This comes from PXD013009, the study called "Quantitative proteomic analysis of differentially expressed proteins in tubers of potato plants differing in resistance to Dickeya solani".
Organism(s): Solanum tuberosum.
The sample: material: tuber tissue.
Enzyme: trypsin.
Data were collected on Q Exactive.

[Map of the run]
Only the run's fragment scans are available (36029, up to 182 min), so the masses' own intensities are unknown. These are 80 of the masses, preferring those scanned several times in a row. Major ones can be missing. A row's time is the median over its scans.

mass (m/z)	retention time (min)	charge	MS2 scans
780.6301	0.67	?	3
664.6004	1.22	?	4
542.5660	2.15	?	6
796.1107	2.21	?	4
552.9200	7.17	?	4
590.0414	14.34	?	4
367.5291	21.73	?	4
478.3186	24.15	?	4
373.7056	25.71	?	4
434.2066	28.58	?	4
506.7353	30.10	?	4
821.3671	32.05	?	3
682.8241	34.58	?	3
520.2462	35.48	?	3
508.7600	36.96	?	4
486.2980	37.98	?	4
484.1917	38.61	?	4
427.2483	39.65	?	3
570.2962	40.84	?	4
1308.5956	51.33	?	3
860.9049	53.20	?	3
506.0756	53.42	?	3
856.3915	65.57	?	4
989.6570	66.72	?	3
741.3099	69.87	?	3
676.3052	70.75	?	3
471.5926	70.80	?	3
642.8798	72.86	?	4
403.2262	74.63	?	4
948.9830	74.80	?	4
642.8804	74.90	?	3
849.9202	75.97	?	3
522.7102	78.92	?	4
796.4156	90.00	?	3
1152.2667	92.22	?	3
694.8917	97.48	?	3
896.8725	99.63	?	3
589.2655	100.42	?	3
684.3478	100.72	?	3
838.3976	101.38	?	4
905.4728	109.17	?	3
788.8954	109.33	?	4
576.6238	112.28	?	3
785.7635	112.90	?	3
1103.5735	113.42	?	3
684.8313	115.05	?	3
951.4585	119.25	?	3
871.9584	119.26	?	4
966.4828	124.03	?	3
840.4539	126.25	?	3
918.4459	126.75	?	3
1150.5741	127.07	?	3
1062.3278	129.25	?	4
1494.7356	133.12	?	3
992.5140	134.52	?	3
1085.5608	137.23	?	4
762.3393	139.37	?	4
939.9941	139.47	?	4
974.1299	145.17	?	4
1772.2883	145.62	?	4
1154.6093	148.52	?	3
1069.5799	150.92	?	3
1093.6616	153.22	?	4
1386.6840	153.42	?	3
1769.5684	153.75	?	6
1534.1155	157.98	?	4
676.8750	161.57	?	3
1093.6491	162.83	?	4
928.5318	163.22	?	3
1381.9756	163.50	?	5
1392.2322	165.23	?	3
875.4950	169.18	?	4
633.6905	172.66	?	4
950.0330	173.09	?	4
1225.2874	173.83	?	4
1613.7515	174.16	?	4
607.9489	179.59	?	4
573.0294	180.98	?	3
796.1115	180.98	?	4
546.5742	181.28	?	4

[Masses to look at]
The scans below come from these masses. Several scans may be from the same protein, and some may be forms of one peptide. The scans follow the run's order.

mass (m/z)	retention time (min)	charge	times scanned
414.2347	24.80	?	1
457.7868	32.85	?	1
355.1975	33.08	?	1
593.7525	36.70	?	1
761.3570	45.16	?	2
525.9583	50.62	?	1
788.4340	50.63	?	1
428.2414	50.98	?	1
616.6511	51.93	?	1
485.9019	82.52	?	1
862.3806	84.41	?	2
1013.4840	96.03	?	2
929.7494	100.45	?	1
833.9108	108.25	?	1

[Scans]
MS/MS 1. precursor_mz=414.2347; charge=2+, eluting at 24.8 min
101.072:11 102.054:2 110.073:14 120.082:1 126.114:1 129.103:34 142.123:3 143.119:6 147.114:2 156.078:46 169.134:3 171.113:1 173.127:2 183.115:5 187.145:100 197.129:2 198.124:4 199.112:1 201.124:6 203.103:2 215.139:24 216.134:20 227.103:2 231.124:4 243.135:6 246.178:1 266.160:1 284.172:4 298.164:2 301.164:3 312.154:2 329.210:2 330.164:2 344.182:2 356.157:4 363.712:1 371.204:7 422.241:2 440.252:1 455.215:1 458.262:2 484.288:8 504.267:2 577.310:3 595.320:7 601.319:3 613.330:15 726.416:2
Plausible peptides: {"ITELSHK": "more likely than not, 75%", "TIELSHK": "less likely, 20%"}
These differ by one swap of neighbours.
From: Secreted protein (M1CVT7), if the peptide is right
Peaks accounted for (first sequence): [(147.11, "y1+ +K"), (284.17, "y2+ +H"), (371.20, "y3+ +S"), (484.29, "y4+ +L"), (613.33, "y5+ +E"), (215.14, "b2+ +IT"), (344.18, "b3+ +E"), (129.10, "y1-H2O+"), (266.16, "y2-H2O+"), (595.32, "y5-H2O+"), (298.16, "y5-H2O++"), (197.13, "b2-H2O+"), (187.15, "a2+"), (173.13, "internal-LS-CO"), (183.12, "internal-LS-H2O"), (201.12, "internal-LS"), (243.14, "internal-EL"), (312.15, "internal-ELS-H2O"), (330.16, "internal-ELS"), (102.05, "imm E"), (110.07, "imm H")]

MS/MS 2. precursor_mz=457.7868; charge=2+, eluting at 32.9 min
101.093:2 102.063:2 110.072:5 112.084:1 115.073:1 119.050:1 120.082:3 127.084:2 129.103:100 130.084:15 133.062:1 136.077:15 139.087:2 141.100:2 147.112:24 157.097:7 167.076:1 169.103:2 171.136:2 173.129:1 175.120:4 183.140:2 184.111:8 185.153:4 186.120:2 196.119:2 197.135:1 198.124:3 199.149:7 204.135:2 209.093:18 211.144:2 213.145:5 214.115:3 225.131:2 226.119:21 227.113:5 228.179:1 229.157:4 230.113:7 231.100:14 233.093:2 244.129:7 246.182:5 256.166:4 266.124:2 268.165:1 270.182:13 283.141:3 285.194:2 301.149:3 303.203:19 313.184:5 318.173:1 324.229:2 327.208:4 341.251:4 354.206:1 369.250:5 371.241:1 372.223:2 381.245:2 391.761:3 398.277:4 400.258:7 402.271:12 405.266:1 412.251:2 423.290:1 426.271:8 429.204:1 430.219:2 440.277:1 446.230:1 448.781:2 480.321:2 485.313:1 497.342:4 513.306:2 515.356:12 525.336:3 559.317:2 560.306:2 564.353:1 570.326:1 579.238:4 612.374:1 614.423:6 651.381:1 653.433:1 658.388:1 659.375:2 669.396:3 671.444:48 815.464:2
Plausible peptides: {"DKGVLVGVK": "almost certain, 99%"}
From: Actinidain (cyp, Q9ST61)
Peaks accounted for: [(147.11, "y1+ +K"), (246.18, "y2+ +V"), (303.20, "y3+ +G"), (402.27, "y4+ +V"), (515.36, "y5+ +L"), (614.42, "y6+ +V"), (671.44, "y7+ +G"), (244.13, "b2+ +DK"), (301.15, "b3+ +G"), (513.31, "b5+ +VL"), (612.37, "b6+ +V"), (669.40, "b7+ +G"), (129.10, "y1-H2O+"), (130.08, "y1-NH3+"), (229.16, "y2-NH3+"), (285.19, "y3-H2O+"), (391.76, "y8-NH3++"), (226.12, "b2-H2O+"), (283.14, "b3-H2O+"), (651.38, "b7-H2O+"), (448.78, "p-H2O++"), (256.17, "internal-VGV"), (270.18, "internal-GVL"), (369.25, "internal-GVLV"), (398.28, "internal-KGVL")]

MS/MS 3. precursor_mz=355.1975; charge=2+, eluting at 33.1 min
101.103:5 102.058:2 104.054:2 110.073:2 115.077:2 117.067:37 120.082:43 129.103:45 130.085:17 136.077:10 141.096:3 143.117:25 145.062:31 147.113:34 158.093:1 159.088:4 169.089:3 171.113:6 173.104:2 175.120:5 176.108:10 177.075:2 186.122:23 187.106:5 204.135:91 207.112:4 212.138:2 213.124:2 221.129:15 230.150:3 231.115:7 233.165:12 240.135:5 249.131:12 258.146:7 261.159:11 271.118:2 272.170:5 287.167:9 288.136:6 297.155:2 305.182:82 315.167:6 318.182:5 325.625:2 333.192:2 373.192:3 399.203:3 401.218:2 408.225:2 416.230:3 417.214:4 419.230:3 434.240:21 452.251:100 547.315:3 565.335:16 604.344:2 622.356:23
Plausible peptides: {"SGIFTGK": "almost certain, 99%"}
From: Actinidain (cyp, Q9ST61)
Peaks accounted for: [(147.11, "y1+ +K"), (204.14, "y2+ +G"), (305.18, "y3+ +T"), (452.25, "y4+ +F"), (565.34, "y5+ +I"), (622.36, "y6+ +G"), (145.06, "b2+ +SG"), (258.15, "b3+ +I"), (129.10, "y1-H2O+"), (130.09, "y1-NH3+"), (186.12, "y2-H2O+"), (187.11, "y2-NH3+"), (434.24, "y4-H2O+"), (604.34, "y6-H2O+"), (240.14, "b3-H2O+"), (117.07, "a2+"), (230.15, "a3+"), (143.12, "internal-GI-CO"), (171.11, "internal-GI"), (233.17, "internal-IF-CO"), (261.16, "internal-IF"), (318.18, "internal-GIF"), (419.23, "internal-GIFT"), (120.08, "imm F")]

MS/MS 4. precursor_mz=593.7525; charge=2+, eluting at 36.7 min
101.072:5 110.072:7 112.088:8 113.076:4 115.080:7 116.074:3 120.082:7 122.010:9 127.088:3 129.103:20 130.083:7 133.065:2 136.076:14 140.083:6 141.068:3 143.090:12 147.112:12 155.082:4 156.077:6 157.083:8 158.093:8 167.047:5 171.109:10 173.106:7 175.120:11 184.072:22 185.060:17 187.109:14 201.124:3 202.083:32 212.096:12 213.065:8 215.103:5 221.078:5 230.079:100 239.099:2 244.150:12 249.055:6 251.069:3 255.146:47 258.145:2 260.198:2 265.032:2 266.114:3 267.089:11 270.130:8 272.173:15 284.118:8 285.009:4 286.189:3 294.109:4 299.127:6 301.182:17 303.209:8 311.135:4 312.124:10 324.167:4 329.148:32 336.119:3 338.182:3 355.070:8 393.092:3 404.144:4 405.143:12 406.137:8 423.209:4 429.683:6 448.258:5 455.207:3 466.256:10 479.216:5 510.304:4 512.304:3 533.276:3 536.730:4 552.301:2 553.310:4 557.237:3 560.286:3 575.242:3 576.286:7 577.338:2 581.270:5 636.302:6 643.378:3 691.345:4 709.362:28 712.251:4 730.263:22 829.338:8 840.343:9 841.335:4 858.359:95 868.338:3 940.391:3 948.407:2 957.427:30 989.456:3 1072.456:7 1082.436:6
Plausible peptides: {"NDVC[+45.9877]DQYRK": "almost certain, 99%"}
From: Actinidain (cyp, Q9ST61)
Peaks accounted for: [(147.11, "y1+ +K"), (303.21, "y2+ +R"), (709.36, "y5+ +DQY"), (858.36, "y6+ +C[+45.9877]"), (429.68, "y6++"), (957.43, "y7+ +V"), (479.22, "y7++"), (1072.46, "y8+ +D"), (536.73, "y8++"), (230.08, "b2+ +ND"), (329.15, "b3+ +V"), (129.10, "y1-H2O+"), (286.19, "y2-NH3+"), (691.35, "y5-H2O+"), (840.34, "y6-H2O+"), (841.34, "y6-NH3+"), (940.39, "y7-NH3+"), (311.14, "b3-H2O+"), (202.08, "a2+"), (187.11, "internal-DV-CO"), (215.10, "internal-DV"), (265.03, "internal-C[+45.9877]D"), (393.09, "internal-C[+45.9877]DQ"), (101.07, "imm Q"), (112.09, "imm R-NH3"), (136.08, "imm Y")]

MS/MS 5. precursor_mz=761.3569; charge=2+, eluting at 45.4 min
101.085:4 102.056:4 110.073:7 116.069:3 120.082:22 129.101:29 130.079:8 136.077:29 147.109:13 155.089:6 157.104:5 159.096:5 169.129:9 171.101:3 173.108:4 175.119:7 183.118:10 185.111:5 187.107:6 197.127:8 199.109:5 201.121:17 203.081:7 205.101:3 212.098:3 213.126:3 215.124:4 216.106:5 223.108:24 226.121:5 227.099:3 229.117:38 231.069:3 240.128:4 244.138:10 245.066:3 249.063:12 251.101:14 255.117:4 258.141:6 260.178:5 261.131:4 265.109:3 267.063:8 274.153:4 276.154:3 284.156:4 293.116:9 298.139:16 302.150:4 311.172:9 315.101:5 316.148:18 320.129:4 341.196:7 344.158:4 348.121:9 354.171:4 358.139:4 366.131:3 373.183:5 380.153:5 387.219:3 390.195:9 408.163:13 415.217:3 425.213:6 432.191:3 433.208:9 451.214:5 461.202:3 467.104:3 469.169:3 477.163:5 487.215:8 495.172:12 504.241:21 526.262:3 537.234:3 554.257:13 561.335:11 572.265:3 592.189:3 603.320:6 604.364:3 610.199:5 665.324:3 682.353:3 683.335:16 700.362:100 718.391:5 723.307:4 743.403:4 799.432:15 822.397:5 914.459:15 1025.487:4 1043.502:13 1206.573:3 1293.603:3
Plausible peptides: {"IDSYEDVPVNNEK": "almost certain, 99%"}
From: Actinidain (cyp, Q9ST61)
Peaks accounted for: [(276.15, "y2+ +EK"), (390.20, "y3+ +N"), (504.24, "y4+ +N"), (603.32, "y5+ +V"), (700.36, "y6+ +P"), (799.43, "y7+ +V"), (914.46, "y8+ +D"), (1043.50, "y9+ +E"), (1206.57, "y10+ +Y"), (1293.60, "y11+ +S"), (229.12, "b2+ +ID"), (316.15, "b3+ +S"), (129.10, "y1-H2O+"), (258.14, "y2-H2O+"), (487.22, "y4-NH3+"), (682.35, "y6-H2O+"), (683.34, "y6-NH3+"), (1025.49, "y9-H2O+"), (298.14, "b3-H2O+"), (461.20, "b4-H2O+"), (201.12, "a2+"), (197.13, "internal-VP"), (223.11, "internal-SY-CO"), (251.10, "internal-SY"), (293.12, "internal-YE"), (311.17, "internal-PVN"), (348.12, "internal-DSY-H2O"), (358.14, "internal-NNE"), (366.13, "internal-DSY"), (425.21, "internal-PVNN"), (495.17, "internal-DSYE"), (554.26, "internal-PVNNE"), (102.06, "imm E"), (136.08, "imm Y")]

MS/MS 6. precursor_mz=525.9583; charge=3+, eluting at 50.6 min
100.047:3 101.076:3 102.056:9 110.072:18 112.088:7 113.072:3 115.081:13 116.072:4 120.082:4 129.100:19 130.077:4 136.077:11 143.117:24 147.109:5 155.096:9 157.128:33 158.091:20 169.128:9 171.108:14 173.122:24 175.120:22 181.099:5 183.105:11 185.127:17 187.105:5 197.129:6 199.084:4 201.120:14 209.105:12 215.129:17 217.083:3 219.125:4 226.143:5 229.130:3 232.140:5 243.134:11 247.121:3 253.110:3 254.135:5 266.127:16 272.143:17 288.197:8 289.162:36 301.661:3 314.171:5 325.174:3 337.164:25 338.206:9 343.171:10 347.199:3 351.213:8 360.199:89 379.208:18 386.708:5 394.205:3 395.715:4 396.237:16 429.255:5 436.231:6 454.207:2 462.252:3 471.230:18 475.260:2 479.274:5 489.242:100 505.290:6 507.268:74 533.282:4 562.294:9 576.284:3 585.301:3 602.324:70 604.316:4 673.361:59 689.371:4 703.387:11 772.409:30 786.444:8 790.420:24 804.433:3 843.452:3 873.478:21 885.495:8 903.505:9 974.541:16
Plausible peptides: {"AVAHQPVSIAIEAGGR": "about even, 50%", "AVAHQPVSIALEAGGR": "about even, 50%"}
Leucine and isoleucine cannot be told apart here.
From: Actinidain (cyp, Q9ST61)
Peaks accounted for (first sequence): [(175.12, "y1+ +R"), (232.14, "y2+ +G"), (289.16, "y3+ +G"), (360.20, "y4+ +A"), (489.24, "y5+ +E"), (602.32, "y6+ +I"), (673.36, "y7+ +A"), (786.44, "y8+ +I"), (873.48, "y9+ +S"), (379.21, "b4+"), (507.27, "b5+ +Q"), (254.14, "b5++"), (604.32, "b6+ +P"), (703.39, "b7+ +V"), (790.42, "b8+ +S"), (395.72, "b8++"), (903.51, "b9+ +I"), (974.54, "b10+ +A"), (158.09, "y1-NH3+"), (343.17, "y4-NH3+"), (471.23, "y5-H2O+"), (585.30, "y6-NH3+"), (772.41, "b8-H2O+"), (386.71, "b8-H2O++"), (885.50, "b9-H2O+"), (143.12, "a2+"), (351.21, "a4+"), (479.27, "a5+"), (185.13, "internal-IA"), (197.13, "internal-PV"), (209.11, "internal-AH"), (243.13, "internal-IE"), (314.17, "internal-AIE"), (337.16, "internal-AHQ"), (436.23, "internal-VAHQ"), (102.06, "imm E"), (110.07, "imm H"), (112.09, "imm R-NH3")]

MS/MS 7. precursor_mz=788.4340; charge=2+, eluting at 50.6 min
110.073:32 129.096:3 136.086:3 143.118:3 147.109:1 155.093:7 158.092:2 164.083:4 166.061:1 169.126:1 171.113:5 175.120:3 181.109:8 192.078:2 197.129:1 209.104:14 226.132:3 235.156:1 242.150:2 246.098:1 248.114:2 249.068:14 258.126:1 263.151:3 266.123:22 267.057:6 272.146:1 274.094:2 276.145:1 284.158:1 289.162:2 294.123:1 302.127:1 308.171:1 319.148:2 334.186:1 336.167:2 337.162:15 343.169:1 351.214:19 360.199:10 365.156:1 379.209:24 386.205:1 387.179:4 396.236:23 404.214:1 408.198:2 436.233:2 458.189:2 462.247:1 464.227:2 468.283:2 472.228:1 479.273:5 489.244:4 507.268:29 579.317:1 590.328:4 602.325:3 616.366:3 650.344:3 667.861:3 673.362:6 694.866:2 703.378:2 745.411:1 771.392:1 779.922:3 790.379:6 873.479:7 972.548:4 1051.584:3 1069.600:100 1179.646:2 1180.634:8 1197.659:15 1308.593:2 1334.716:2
Plausible peptides: {"AVAHQPVSIAIEAGGR": "about even, 50%", "AVAHQPVSIALEAGGR": "about even, 50%"}
Leucine and isoleucine cannot be told apart here.
From: Actinidain (cyp, Q9ST61)
Peaks accounted for (first sequence): [(175.12, "y1+ +R"), (289.16, "y3+ +GG"), (360.20, "y4+ +A"), (489.24, "y5+ +E"), (602.33, "y6+ +I"), (673.36, "y7+ +A"), (873.48, "y9+ +SI"), (972.55, "y10+ +V"), (1069.60, "y11+ +P"), (1197.66, "y12+ +Q"), (1334.72, "y13+ +H"), (667.86, "y13++"), (171.11, "b2+ +AV"), (242.15, "b3+ +A"), (379.21, "b4+ +H"), (507.27, "b5+ +Q"), (158.09, "y1-NH3+"), (343.17, "y4-NH3+"), (1051.58, "y11-H2O+"), (1179.65, "y12-H2O+"), (1180.63, "y12-NH3+"), (590.33, "y12-H2O++"), (694.87, "y14-NH3++"), (143.12, "a2+"), (351.21, "a4+"), (479.27, "a5+"), (779.92, "p-NH3++"), (181.11, "internal-AH-CO"), (197.13, "internal-PV"), (209.10, "internal-AH"), (266.12, "internal-HQ"), (284.16, "internal-PVS"), (308.17, "internal-VAH"), (337.16, "internal-AHQ"), (436.23, "internal-VAHQ"), (462.25, "internal-HQPV"), (468.28, "internal-PVSIA"), (110.07, "imm H")]

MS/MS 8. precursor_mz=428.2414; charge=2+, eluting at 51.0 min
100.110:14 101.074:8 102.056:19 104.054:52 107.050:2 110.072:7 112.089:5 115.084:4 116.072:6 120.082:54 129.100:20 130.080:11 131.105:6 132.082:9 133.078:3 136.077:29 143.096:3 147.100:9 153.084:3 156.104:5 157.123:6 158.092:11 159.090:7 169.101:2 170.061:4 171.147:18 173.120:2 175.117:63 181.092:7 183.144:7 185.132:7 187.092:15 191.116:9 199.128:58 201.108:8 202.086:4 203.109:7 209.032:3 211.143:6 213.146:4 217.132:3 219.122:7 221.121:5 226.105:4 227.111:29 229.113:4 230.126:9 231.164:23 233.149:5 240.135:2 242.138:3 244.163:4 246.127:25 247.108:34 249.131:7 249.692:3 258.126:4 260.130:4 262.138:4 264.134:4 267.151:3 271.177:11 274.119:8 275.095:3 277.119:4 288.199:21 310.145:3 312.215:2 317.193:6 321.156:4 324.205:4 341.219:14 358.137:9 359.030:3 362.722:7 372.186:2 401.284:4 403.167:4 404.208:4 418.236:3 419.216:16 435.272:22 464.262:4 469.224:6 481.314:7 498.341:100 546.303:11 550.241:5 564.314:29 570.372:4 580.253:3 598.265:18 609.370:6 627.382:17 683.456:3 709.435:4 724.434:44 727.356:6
Plausible peptides: {"MPEPIIR": "almost certain, 99%"}
From: fumarate hydratase (fum1, Q43180)
Peaks accounted for: [(175.12, "y1+ +R"), (288.20, "y2+ +I"), (401.28, "y3+ +I"), (498.34, "y4+ +P"), (627.38, "y5+ +E"), (724.43, "y6+ +P"), (362.72, "y6++"), (358.14, "b3+ +MPE"), (158.09, "y1-NH3+"), (271.18, "y2-NH3+"), (481.31, "y4-NH3+"), (609.37, "y5-H2O+"), (201.11, "a2+"), (104.05, "imm M")]

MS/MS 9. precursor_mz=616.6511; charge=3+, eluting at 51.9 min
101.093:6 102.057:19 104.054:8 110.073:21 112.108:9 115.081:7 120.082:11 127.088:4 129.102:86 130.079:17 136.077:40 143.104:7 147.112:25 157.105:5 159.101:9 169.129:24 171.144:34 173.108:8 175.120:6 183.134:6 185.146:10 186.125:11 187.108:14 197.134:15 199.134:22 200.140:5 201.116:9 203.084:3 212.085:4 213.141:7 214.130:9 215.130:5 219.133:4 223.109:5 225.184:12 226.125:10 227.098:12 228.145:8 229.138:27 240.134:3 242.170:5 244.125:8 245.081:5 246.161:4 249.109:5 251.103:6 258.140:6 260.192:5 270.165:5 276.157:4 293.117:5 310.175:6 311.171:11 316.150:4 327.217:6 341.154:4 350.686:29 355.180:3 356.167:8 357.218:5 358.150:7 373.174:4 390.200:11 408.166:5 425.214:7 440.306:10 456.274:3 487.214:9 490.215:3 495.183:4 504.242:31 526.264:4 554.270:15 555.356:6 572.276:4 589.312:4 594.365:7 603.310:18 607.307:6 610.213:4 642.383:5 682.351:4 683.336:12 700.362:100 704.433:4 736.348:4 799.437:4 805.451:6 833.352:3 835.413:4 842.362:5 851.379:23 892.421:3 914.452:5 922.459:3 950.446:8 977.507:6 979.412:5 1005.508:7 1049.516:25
Compared with scan 5, this peptide measures about 326.23 Da heavier. Recurring here: that scan's y2+, y3+, y4+, y5+, y6+, y7+ and y8+. Moved by the same mass: that scan's b2+ to 555.36 (b5+ here), b3+ to 642.38 (b6+ here).
Plausible peptides: {"VVKIDSYEDVPVNNEK": "almost certain, 99%"}
From: Actinidain (cyp, Q9ST61)
Peaks accounted for: [(147.11, "y1+ +K"), (276.16, "y2+ +E"), (390.20, "y3+ +N"), (504.24, "y4+ +N"), (603.31, "y5+ +V"), (700.36, "y6+ +P"), (350.69, "y6++"), (799.44, "y7+ +V"), (914.45, "y8+ +D"), (555.36, "b5+"), (642.38, "b6+ +S"), (805.45, "b7+ +Y"), (1049.52, "b9+ +ED"), (129.10, "y1-H2O+"), (373.17, "y3-NH3+"), (487.21, "y4-NH3+"), (682.35, "y6-H2O+"), (683.34, "y6-NH3+"), (311.17, "internal-PVN"), (316.15, "internal-IDS"), (425.21, "internal-PVNN"), (102.06, "imm E"), (136.08, "imm Y")]

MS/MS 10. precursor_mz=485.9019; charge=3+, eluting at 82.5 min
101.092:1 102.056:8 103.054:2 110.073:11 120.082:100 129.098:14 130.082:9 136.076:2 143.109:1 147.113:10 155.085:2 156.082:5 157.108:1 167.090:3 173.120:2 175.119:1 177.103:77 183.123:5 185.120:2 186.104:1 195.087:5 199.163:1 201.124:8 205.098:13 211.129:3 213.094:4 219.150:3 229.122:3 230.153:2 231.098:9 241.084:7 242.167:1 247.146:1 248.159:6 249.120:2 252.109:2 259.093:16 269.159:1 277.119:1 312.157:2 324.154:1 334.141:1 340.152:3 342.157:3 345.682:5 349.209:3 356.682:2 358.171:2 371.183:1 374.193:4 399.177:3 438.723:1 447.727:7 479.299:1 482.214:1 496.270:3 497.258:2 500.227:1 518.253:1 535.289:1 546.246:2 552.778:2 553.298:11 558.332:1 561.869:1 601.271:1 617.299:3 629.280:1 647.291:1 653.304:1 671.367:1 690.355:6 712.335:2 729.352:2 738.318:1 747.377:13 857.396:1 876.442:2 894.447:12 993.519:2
Plausible peptides: {"GFEEVFGHGFTTK": "almost certain, 99%"}
From: Protein MYG1 (KY290_009206, A0ABQ7WCS3)
Peaks accounted for: [(147.11, "y1+ +K"), (248.16, "y2+ +T"), (349.21, "y3+ +T"), (496.27, "y4+ +F"), (553.30, "y5+ +G"), (690.36, "y6+ +H"), (345.68, "y6++"), (747.38, "y7+ +G"), (374.19, "y7++"), (894.45, "y8+ +F"), (447.73, "y8++"), (993.52, "y9+ +V"), (497.26, "y9++"), (205.10, "b2+ +GF"), (334.14, "b3+ +E"), (230.15, "y2-H2O+"), (535.29, "y5-H2O+"), (876.44, "y8-H2O+"), (438.72, "y8-H2O++"), (552.78, "y10-H2O++"), (617.30, "y11-H2O++"), (177.10, "a2+"), (195.09, "internal-GH"), (219.15, "internal-VF-CO"), (231.10, "internal-EE-CO"), (247.15, "internal-VF"), (252.11, "internal-GHG"), (259.09, "internal-EE"), (277.12, "internal-FE"), (342.16, "internal-FGH"), (399.18, "internal-FGHG"), (102.06, "imm E"), (110.07, "imm H"), (120.08, "imm F")]

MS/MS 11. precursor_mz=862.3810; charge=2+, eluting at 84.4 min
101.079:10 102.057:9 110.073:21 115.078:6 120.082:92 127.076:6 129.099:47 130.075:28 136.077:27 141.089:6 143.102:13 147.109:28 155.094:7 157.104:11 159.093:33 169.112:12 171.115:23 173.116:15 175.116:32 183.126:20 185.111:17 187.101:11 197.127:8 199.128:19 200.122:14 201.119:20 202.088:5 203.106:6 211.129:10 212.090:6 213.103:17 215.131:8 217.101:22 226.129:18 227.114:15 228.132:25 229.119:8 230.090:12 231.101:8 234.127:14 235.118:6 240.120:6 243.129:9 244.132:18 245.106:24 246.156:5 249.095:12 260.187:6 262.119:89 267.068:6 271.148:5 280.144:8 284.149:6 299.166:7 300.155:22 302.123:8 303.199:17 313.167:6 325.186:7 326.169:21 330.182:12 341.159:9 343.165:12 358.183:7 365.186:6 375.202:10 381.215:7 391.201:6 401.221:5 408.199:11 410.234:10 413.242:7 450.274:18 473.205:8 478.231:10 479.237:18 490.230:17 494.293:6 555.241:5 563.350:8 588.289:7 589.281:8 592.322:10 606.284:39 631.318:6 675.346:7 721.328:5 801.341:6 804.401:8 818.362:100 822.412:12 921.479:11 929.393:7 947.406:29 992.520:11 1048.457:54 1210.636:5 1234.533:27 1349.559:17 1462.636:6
Plausible peptides: {"FNLDWTEPDQSSER": "almost certain, 99%"}
From: Protein MYG1 (KY290_009206, A0ABQ7WCS3)
Peaks accounted for: [(175.12, "y1+ +R"), (478.23, "y4+ +SSE"), (606.28, "y5+ +Q"), (818.36, "y7+ +PD"), (947.41, "y8+ +E"), (1048.46, "y9+ +T"), (1234.53, "y10+ +W"), (1349.56, "y11+ +D"), (1462.64, "y12+ +L"), (262.12, "b2+ +FN"), (375.20, "b3+ +L"), (490.23, "b4+ +D"), (801.34, "y7-NH3+"), (929.39, "y8-H2O+"), (473.21, "b4-NH3+"), (234.13, "a2+"), (120.08, "imm F"), (159.09, "imm W")]

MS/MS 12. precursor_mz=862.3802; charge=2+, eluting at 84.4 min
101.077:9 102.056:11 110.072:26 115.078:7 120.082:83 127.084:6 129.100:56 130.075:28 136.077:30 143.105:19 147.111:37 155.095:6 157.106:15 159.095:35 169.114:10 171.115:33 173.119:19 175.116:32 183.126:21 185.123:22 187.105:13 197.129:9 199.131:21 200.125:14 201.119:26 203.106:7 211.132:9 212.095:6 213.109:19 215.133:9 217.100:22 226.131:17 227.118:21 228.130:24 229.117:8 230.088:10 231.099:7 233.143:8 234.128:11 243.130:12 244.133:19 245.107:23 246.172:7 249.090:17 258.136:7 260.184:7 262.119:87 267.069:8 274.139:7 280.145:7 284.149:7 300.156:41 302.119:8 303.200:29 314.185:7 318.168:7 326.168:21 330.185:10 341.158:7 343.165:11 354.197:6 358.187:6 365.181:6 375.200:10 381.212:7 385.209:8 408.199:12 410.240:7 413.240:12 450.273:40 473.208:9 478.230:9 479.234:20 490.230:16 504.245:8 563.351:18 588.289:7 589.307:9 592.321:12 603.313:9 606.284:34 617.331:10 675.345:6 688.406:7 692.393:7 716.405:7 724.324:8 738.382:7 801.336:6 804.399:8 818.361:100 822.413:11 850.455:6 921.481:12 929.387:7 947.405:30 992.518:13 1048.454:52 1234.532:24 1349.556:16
The same precursor as scan 11 and at about the same time. Recurring here: that scan's y1+, y4+, y5+, y7+, y8+, y9+, y10+ and y11+.
Plausible peptides: {"FNLDWTEPDQSSER": "almost certain, 99%"}
From: Protein MYG1 (KY290_009206, A0ABQ7WCS3)
Peaks accounted for: [(175.12, "y1+ +R"), (478.23, "y4+ +SSE"), (606.28, "y5+ +Q"), (818.36, "y7+ +PD"), (947.41, "y8+ +E"), (1048.45, "y9+ +T"), (1234.53, "y10+ +W"), (1349.56, "y11+ +D"), (262.12, "b2+ +FN"), (375.20, "b3+ +L"), (490.23, "b4+ +D"), (801.34, "y7-NH3+"), (929.39, "y8-H2O+"), (473.21, "b4-NH3+"), (102.06, "imm E"), (120.08, "imm F")]

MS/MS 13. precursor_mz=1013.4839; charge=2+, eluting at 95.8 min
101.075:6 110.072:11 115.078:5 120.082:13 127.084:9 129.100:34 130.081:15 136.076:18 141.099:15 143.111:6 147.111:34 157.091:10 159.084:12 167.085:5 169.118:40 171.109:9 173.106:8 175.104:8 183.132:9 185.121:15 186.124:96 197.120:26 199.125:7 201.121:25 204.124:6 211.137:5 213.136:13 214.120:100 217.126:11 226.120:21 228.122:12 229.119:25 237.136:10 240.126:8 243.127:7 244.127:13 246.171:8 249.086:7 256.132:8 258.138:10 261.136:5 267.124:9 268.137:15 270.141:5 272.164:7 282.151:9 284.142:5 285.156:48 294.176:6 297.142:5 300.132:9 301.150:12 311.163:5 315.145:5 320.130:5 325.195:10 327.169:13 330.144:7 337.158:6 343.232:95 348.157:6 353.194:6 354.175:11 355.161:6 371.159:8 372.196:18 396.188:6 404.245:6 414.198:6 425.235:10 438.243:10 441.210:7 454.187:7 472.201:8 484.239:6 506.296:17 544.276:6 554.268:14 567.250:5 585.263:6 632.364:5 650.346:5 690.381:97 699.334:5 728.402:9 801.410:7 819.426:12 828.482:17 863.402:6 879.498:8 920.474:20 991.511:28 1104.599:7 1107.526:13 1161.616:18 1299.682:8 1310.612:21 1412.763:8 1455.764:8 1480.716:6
Plausible peptides: {"NVASSSGLC[+45.9877]GLATEPSYPVK": "almost certain, 99%"}
From: Actinidain (cyp, Q9ST61)
Peaks accounted for: [(147.11, "y1+ +K"), (343.23, "y3+ +PV"), (506.30, "y4+ +Y"), (690.38, "y6+ +PS"), (819.43, "y7+ +E"), (920.47, "y8+ +T"), (991.51, "y9+ +A"), (1104.60, "y10+ +L"), (1161.62, "y11+ +G"), (1310.61, "y12+ +C[+45.9877]"), (1480.72, "y14+ +GL"), (214.12, "b2+ +NV"), (285.16, "b3+ +A"), (801.41, "y7-H2O+"), (354.18, "b4-H2O+"), (355.16, "b4-NH3+"), (441.21, "b5-H2O+"), (585.26, "b7-H2O+"), (699.33, "b8-NH3+"), (186.12, "a2+"), (330.14, "internal-PSY-H2O"), (348.16, "internal-PSY"), (544.28, "internal-PSYPV"), (136.08, "imm Y")]

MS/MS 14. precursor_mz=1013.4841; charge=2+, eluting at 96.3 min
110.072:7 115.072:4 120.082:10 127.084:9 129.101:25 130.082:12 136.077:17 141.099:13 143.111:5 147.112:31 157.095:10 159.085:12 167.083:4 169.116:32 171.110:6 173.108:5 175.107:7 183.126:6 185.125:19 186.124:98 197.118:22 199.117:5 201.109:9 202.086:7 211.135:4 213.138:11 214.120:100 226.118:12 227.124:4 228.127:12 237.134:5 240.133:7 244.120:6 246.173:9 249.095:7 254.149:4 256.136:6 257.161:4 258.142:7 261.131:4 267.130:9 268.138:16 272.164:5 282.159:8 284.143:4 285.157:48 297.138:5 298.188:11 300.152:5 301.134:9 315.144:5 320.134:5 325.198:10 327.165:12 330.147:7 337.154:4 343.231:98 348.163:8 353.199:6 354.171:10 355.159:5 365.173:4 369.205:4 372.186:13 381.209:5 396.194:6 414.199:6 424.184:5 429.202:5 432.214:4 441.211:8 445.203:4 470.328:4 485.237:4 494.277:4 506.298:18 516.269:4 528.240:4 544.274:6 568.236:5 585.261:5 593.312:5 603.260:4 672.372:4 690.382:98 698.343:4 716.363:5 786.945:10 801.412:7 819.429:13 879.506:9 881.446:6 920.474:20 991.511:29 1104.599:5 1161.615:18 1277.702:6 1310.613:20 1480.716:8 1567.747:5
The same precursor as scan 13. The peaks in common include that scan's y6+, y7+, y8+, y9+, y10+, y11+, y12+ and y14+.
Plausible peptides: {"NVASSSGLC[+45.9877]GLATEPSYPVK": "almost certain, 99%"}
From: Actinidain (cyp, Q9ST61)
Peaks accounted for: [(147.11, "y1+ +K"), (343.23, "y3+ +PV"), (506.30, "y4+ +Y"), (690.38, "y6+ +PS"), (819.43, "y7+ +E"), (920.47, "y8+ +T"), (991.51, "y9+ +A"), (1104.60, "y10+ +L"), (1161.62, "y11+ +G"), (1310.61, "y12+ +C[+45.9877]"), (1480.72, "y14+ +GL"), (1567.75, "y15+ +S"), (214.12, "b2+ +NV"), (285.16, "b3+ +A"), (372.19, "b4+ +S"), (716.36, "b8+"), (129.10, "y1-H2O+"), (672.37, "y6-H2O+"), (801.41, "y7-H2O+"), (355.16, "b4-NH3+"), (441.21, "b5-H2O+"), (528.24, "b6-H2O+"), (585.26, "b7-H2O+"), (698.34, "b8-H2O+"), (186.12, "a2+"), (257.16, "a3+"), (544.27, "internal-PSYPV"), (136.08, "imm Y")]

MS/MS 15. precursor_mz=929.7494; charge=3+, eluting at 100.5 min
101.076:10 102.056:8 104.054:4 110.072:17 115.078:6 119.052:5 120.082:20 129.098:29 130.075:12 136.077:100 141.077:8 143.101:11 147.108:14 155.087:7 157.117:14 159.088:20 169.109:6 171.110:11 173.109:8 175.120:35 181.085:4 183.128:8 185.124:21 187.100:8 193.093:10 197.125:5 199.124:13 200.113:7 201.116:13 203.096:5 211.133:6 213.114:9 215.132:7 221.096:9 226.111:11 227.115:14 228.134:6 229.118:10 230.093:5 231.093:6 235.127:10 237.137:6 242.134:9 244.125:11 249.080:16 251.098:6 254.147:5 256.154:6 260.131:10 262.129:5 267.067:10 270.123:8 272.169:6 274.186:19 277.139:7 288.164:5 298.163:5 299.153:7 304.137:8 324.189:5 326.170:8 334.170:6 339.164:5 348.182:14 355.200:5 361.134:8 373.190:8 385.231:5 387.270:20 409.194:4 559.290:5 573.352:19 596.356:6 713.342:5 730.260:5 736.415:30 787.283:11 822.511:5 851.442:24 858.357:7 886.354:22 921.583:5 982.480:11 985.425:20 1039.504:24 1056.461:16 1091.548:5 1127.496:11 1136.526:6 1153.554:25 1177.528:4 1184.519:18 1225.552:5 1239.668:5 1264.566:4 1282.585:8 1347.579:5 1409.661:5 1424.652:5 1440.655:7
Plausible peptides: {"C[+45.9877]GTAVDHGVVAAGYGTENGMDYWIVR": "almost certain, 99%"}
From: a variant or close relative of Actinidain (cyp, Q9ST61)
Peaks accounted for: [(175.12, "y1+ +R"), (274.19, "y2+ +V"), (387.27, "y3+ +I"), (573.35, "y4+ +W"), (736.42, "y5+ +Y"), (851.44, "y6+ +D"), (982.48, "y7+ +M"), (1039.50, "y8+ +G"), (1153.55, "y9+ +N"), (1282.59, "y10+ +E"), (1440.66, "y12+ +GT"), (730.26, "b7+"), (787.28, "b8+ +G"), (886.35, "b9+ +V"), (985.43, "b10+ +V"), (1056.46, "b11+ +A"), (1127.50, "b12+ +A"), (1184.52, "b13+ +G"), (1347.58, "b14+ +Y"), (1136.53, "y9-NH3+"), (1264.57, "y10-H2O+"), (858.36, "a9+"), (102.06, "imm E"), (104.05, "imm M"), (110.07, "imm H"), (136.08, "imm Y")]

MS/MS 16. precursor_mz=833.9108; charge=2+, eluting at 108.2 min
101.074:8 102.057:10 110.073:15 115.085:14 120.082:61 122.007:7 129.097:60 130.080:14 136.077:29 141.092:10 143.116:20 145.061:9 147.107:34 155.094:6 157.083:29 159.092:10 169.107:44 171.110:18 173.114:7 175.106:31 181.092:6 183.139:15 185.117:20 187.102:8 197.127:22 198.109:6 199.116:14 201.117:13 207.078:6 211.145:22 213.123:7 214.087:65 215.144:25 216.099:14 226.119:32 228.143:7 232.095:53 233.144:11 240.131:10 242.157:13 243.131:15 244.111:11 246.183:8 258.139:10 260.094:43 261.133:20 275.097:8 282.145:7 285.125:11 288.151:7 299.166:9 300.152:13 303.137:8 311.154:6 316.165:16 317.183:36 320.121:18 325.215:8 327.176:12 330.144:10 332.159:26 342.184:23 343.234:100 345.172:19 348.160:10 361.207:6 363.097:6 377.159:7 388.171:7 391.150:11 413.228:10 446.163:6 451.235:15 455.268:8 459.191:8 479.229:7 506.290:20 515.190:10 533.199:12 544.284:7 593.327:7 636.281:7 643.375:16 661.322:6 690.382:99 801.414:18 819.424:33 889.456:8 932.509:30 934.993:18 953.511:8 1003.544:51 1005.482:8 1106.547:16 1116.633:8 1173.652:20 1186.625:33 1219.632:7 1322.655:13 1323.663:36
Plausible peptides: {"SSGLC[+45.9877]GLAIEPSYPVK": "almost certain, 99%"}
From: a variant or close relative of Actinidain (cyp, Q9ST61)
Peaks accounted for: [(246.18, "y2+ +VK"), (343.23, "y3+ +P"), (506.29, "y4+ +Y"), (593.33, "y5+ +S"), (690.38, "y6+ +P"), (819.42, "y7+ +E"), (932.51, "y8+ +I"), (1003.54, "y9+ +A"), (1116.63, "y10+ +L"), (1173.65, "y11+ +G"), (1322.66, "y12+ +C[+45.9877]"), (232.10, "b3+ +SSG"), (345.17, "b4+ +L"), (801.41, "y7-H2O+"), (317.18, "a4+"), (391.15, "internal-C[+45.9877]GLA"), (136.08, "imm Y")]

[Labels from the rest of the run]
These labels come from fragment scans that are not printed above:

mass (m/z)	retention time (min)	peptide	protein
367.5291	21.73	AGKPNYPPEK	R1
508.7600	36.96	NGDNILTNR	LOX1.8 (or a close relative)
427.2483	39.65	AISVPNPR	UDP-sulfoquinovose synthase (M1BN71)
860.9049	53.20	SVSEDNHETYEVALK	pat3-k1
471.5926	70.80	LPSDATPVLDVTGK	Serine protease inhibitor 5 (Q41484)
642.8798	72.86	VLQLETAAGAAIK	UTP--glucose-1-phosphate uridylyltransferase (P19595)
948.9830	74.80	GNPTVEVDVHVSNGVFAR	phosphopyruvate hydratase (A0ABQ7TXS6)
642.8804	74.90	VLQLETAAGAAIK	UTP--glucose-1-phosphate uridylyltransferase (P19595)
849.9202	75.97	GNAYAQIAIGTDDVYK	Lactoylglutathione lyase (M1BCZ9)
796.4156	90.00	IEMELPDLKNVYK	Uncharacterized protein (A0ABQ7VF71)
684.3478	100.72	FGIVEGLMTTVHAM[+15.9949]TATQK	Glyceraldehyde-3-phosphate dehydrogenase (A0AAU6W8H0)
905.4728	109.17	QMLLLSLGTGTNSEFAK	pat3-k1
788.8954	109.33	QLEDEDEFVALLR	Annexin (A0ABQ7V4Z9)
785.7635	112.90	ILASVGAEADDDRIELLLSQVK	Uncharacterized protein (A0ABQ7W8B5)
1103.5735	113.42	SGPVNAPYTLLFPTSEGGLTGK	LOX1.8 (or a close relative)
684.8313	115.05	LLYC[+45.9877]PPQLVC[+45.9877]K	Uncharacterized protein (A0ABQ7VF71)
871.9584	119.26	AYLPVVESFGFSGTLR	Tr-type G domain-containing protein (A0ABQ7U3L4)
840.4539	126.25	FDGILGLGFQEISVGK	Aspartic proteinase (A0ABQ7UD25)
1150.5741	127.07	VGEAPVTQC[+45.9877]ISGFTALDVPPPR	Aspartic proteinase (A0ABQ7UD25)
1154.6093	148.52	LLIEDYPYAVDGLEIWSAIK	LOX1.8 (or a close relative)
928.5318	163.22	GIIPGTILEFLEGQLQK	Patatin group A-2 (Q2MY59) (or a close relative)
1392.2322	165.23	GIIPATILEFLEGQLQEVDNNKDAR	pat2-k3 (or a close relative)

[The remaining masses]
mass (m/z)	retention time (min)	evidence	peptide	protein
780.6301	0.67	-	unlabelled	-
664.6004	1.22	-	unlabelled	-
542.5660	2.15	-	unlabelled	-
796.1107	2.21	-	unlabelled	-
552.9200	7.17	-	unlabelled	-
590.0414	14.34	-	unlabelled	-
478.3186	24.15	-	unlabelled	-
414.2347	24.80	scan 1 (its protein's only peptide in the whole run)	ITELSHK (uncertain)	Secreted protein (M1CVT7), if the peptide is right (rests on one peptide)
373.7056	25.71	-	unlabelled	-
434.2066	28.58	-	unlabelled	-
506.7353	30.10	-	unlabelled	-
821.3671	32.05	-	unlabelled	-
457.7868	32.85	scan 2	DKGVLVGVK	cyp
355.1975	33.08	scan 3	SGIFTGK	cyp
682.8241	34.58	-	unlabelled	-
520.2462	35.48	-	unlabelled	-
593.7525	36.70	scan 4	NDVC[+45.9877]DQYRK	cyp
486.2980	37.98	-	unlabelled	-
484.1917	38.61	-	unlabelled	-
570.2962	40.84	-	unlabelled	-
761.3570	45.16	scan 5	IDSYEDVPVNNEK	cyp
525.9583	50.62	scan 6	AVAHQPVSIAIEAGGR (I or L uncertain)	cyp
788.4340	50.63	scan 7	AVAHQPVSIAIEAGGR (I or L uncertain)	cyp
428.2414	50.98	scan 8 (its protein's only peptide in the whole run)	MPEPIIR	fum1 (rests on one peptide)
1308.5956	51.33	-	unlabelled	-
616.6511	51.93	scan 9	VVKIDSYEDVPVNNEK	cyp
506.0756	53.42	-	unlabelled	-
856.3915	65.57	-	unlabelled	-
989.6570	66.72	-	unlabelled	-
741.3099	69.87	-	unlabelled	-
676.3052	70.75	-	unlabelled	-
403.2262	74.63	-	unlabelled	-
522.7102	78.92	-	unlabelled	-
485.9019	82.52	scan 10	GFEEVFGHGFTTK	Protein MYG1 (A0ABQ7WCS3)
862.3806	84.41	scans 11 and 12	FNLDWTEPDQSSER	Protein MYG1 (A0ABQ7WCS3)
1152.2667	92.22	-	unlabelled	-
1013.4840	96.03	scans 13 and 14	NVASSSGLC[+45.9877]GLATEPSYPVK	cyp
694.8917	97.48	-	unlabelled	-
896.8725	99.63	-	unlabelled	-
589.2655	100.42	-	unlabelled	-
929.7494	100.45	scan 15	C[+45.9877]GTAVDHGVVAAGYGTENGMDYWIVR	a variant or close relative of cyp
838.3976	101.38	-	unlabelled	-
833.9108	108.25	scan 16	SSGLC[+45.9877]GLAIEPSYPVK	a variant or close relative of cyp
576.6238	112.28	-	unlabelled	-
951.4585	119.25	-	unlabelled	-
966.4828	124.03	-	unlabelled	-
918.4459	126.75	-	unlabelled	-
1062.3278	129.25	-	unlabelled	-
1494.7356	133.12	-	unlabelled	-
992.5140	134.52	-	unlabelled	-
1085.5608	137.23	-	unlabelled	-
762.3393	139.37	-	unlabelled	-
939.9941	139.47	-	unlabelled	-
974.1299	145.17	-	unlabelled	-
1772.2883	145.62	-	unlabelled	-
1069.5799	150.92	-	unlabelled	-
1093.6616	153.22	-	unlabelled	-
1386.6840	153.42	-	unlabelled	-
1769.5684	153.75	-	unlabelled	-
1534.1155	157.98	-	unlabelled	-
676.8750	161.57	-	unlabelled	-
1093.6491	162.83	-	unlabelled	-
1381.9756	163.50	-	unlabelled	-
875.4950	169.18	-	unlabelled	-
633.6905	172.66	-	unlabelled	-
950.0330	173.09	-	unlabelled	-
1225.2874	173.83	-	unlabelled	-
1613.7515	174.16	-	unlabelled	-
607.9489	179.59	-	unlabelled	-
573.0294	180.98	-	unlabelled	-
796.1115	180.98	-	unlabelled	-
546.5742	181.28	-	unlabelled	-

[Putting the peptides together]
- Scans 2, 3, 4, 5, 6, 7, 9, 13, 14, 15 and 16: 9 peptides of Actinidain (cyp, Q9ST61) or of its close relatives.
- Scans 10, 11 and 12: 2 peptides of Protein MYG1 (KY290_009206, A0ABQ7WCS3). These scans cover residues 119-131 and 206-219 of its 375 residues.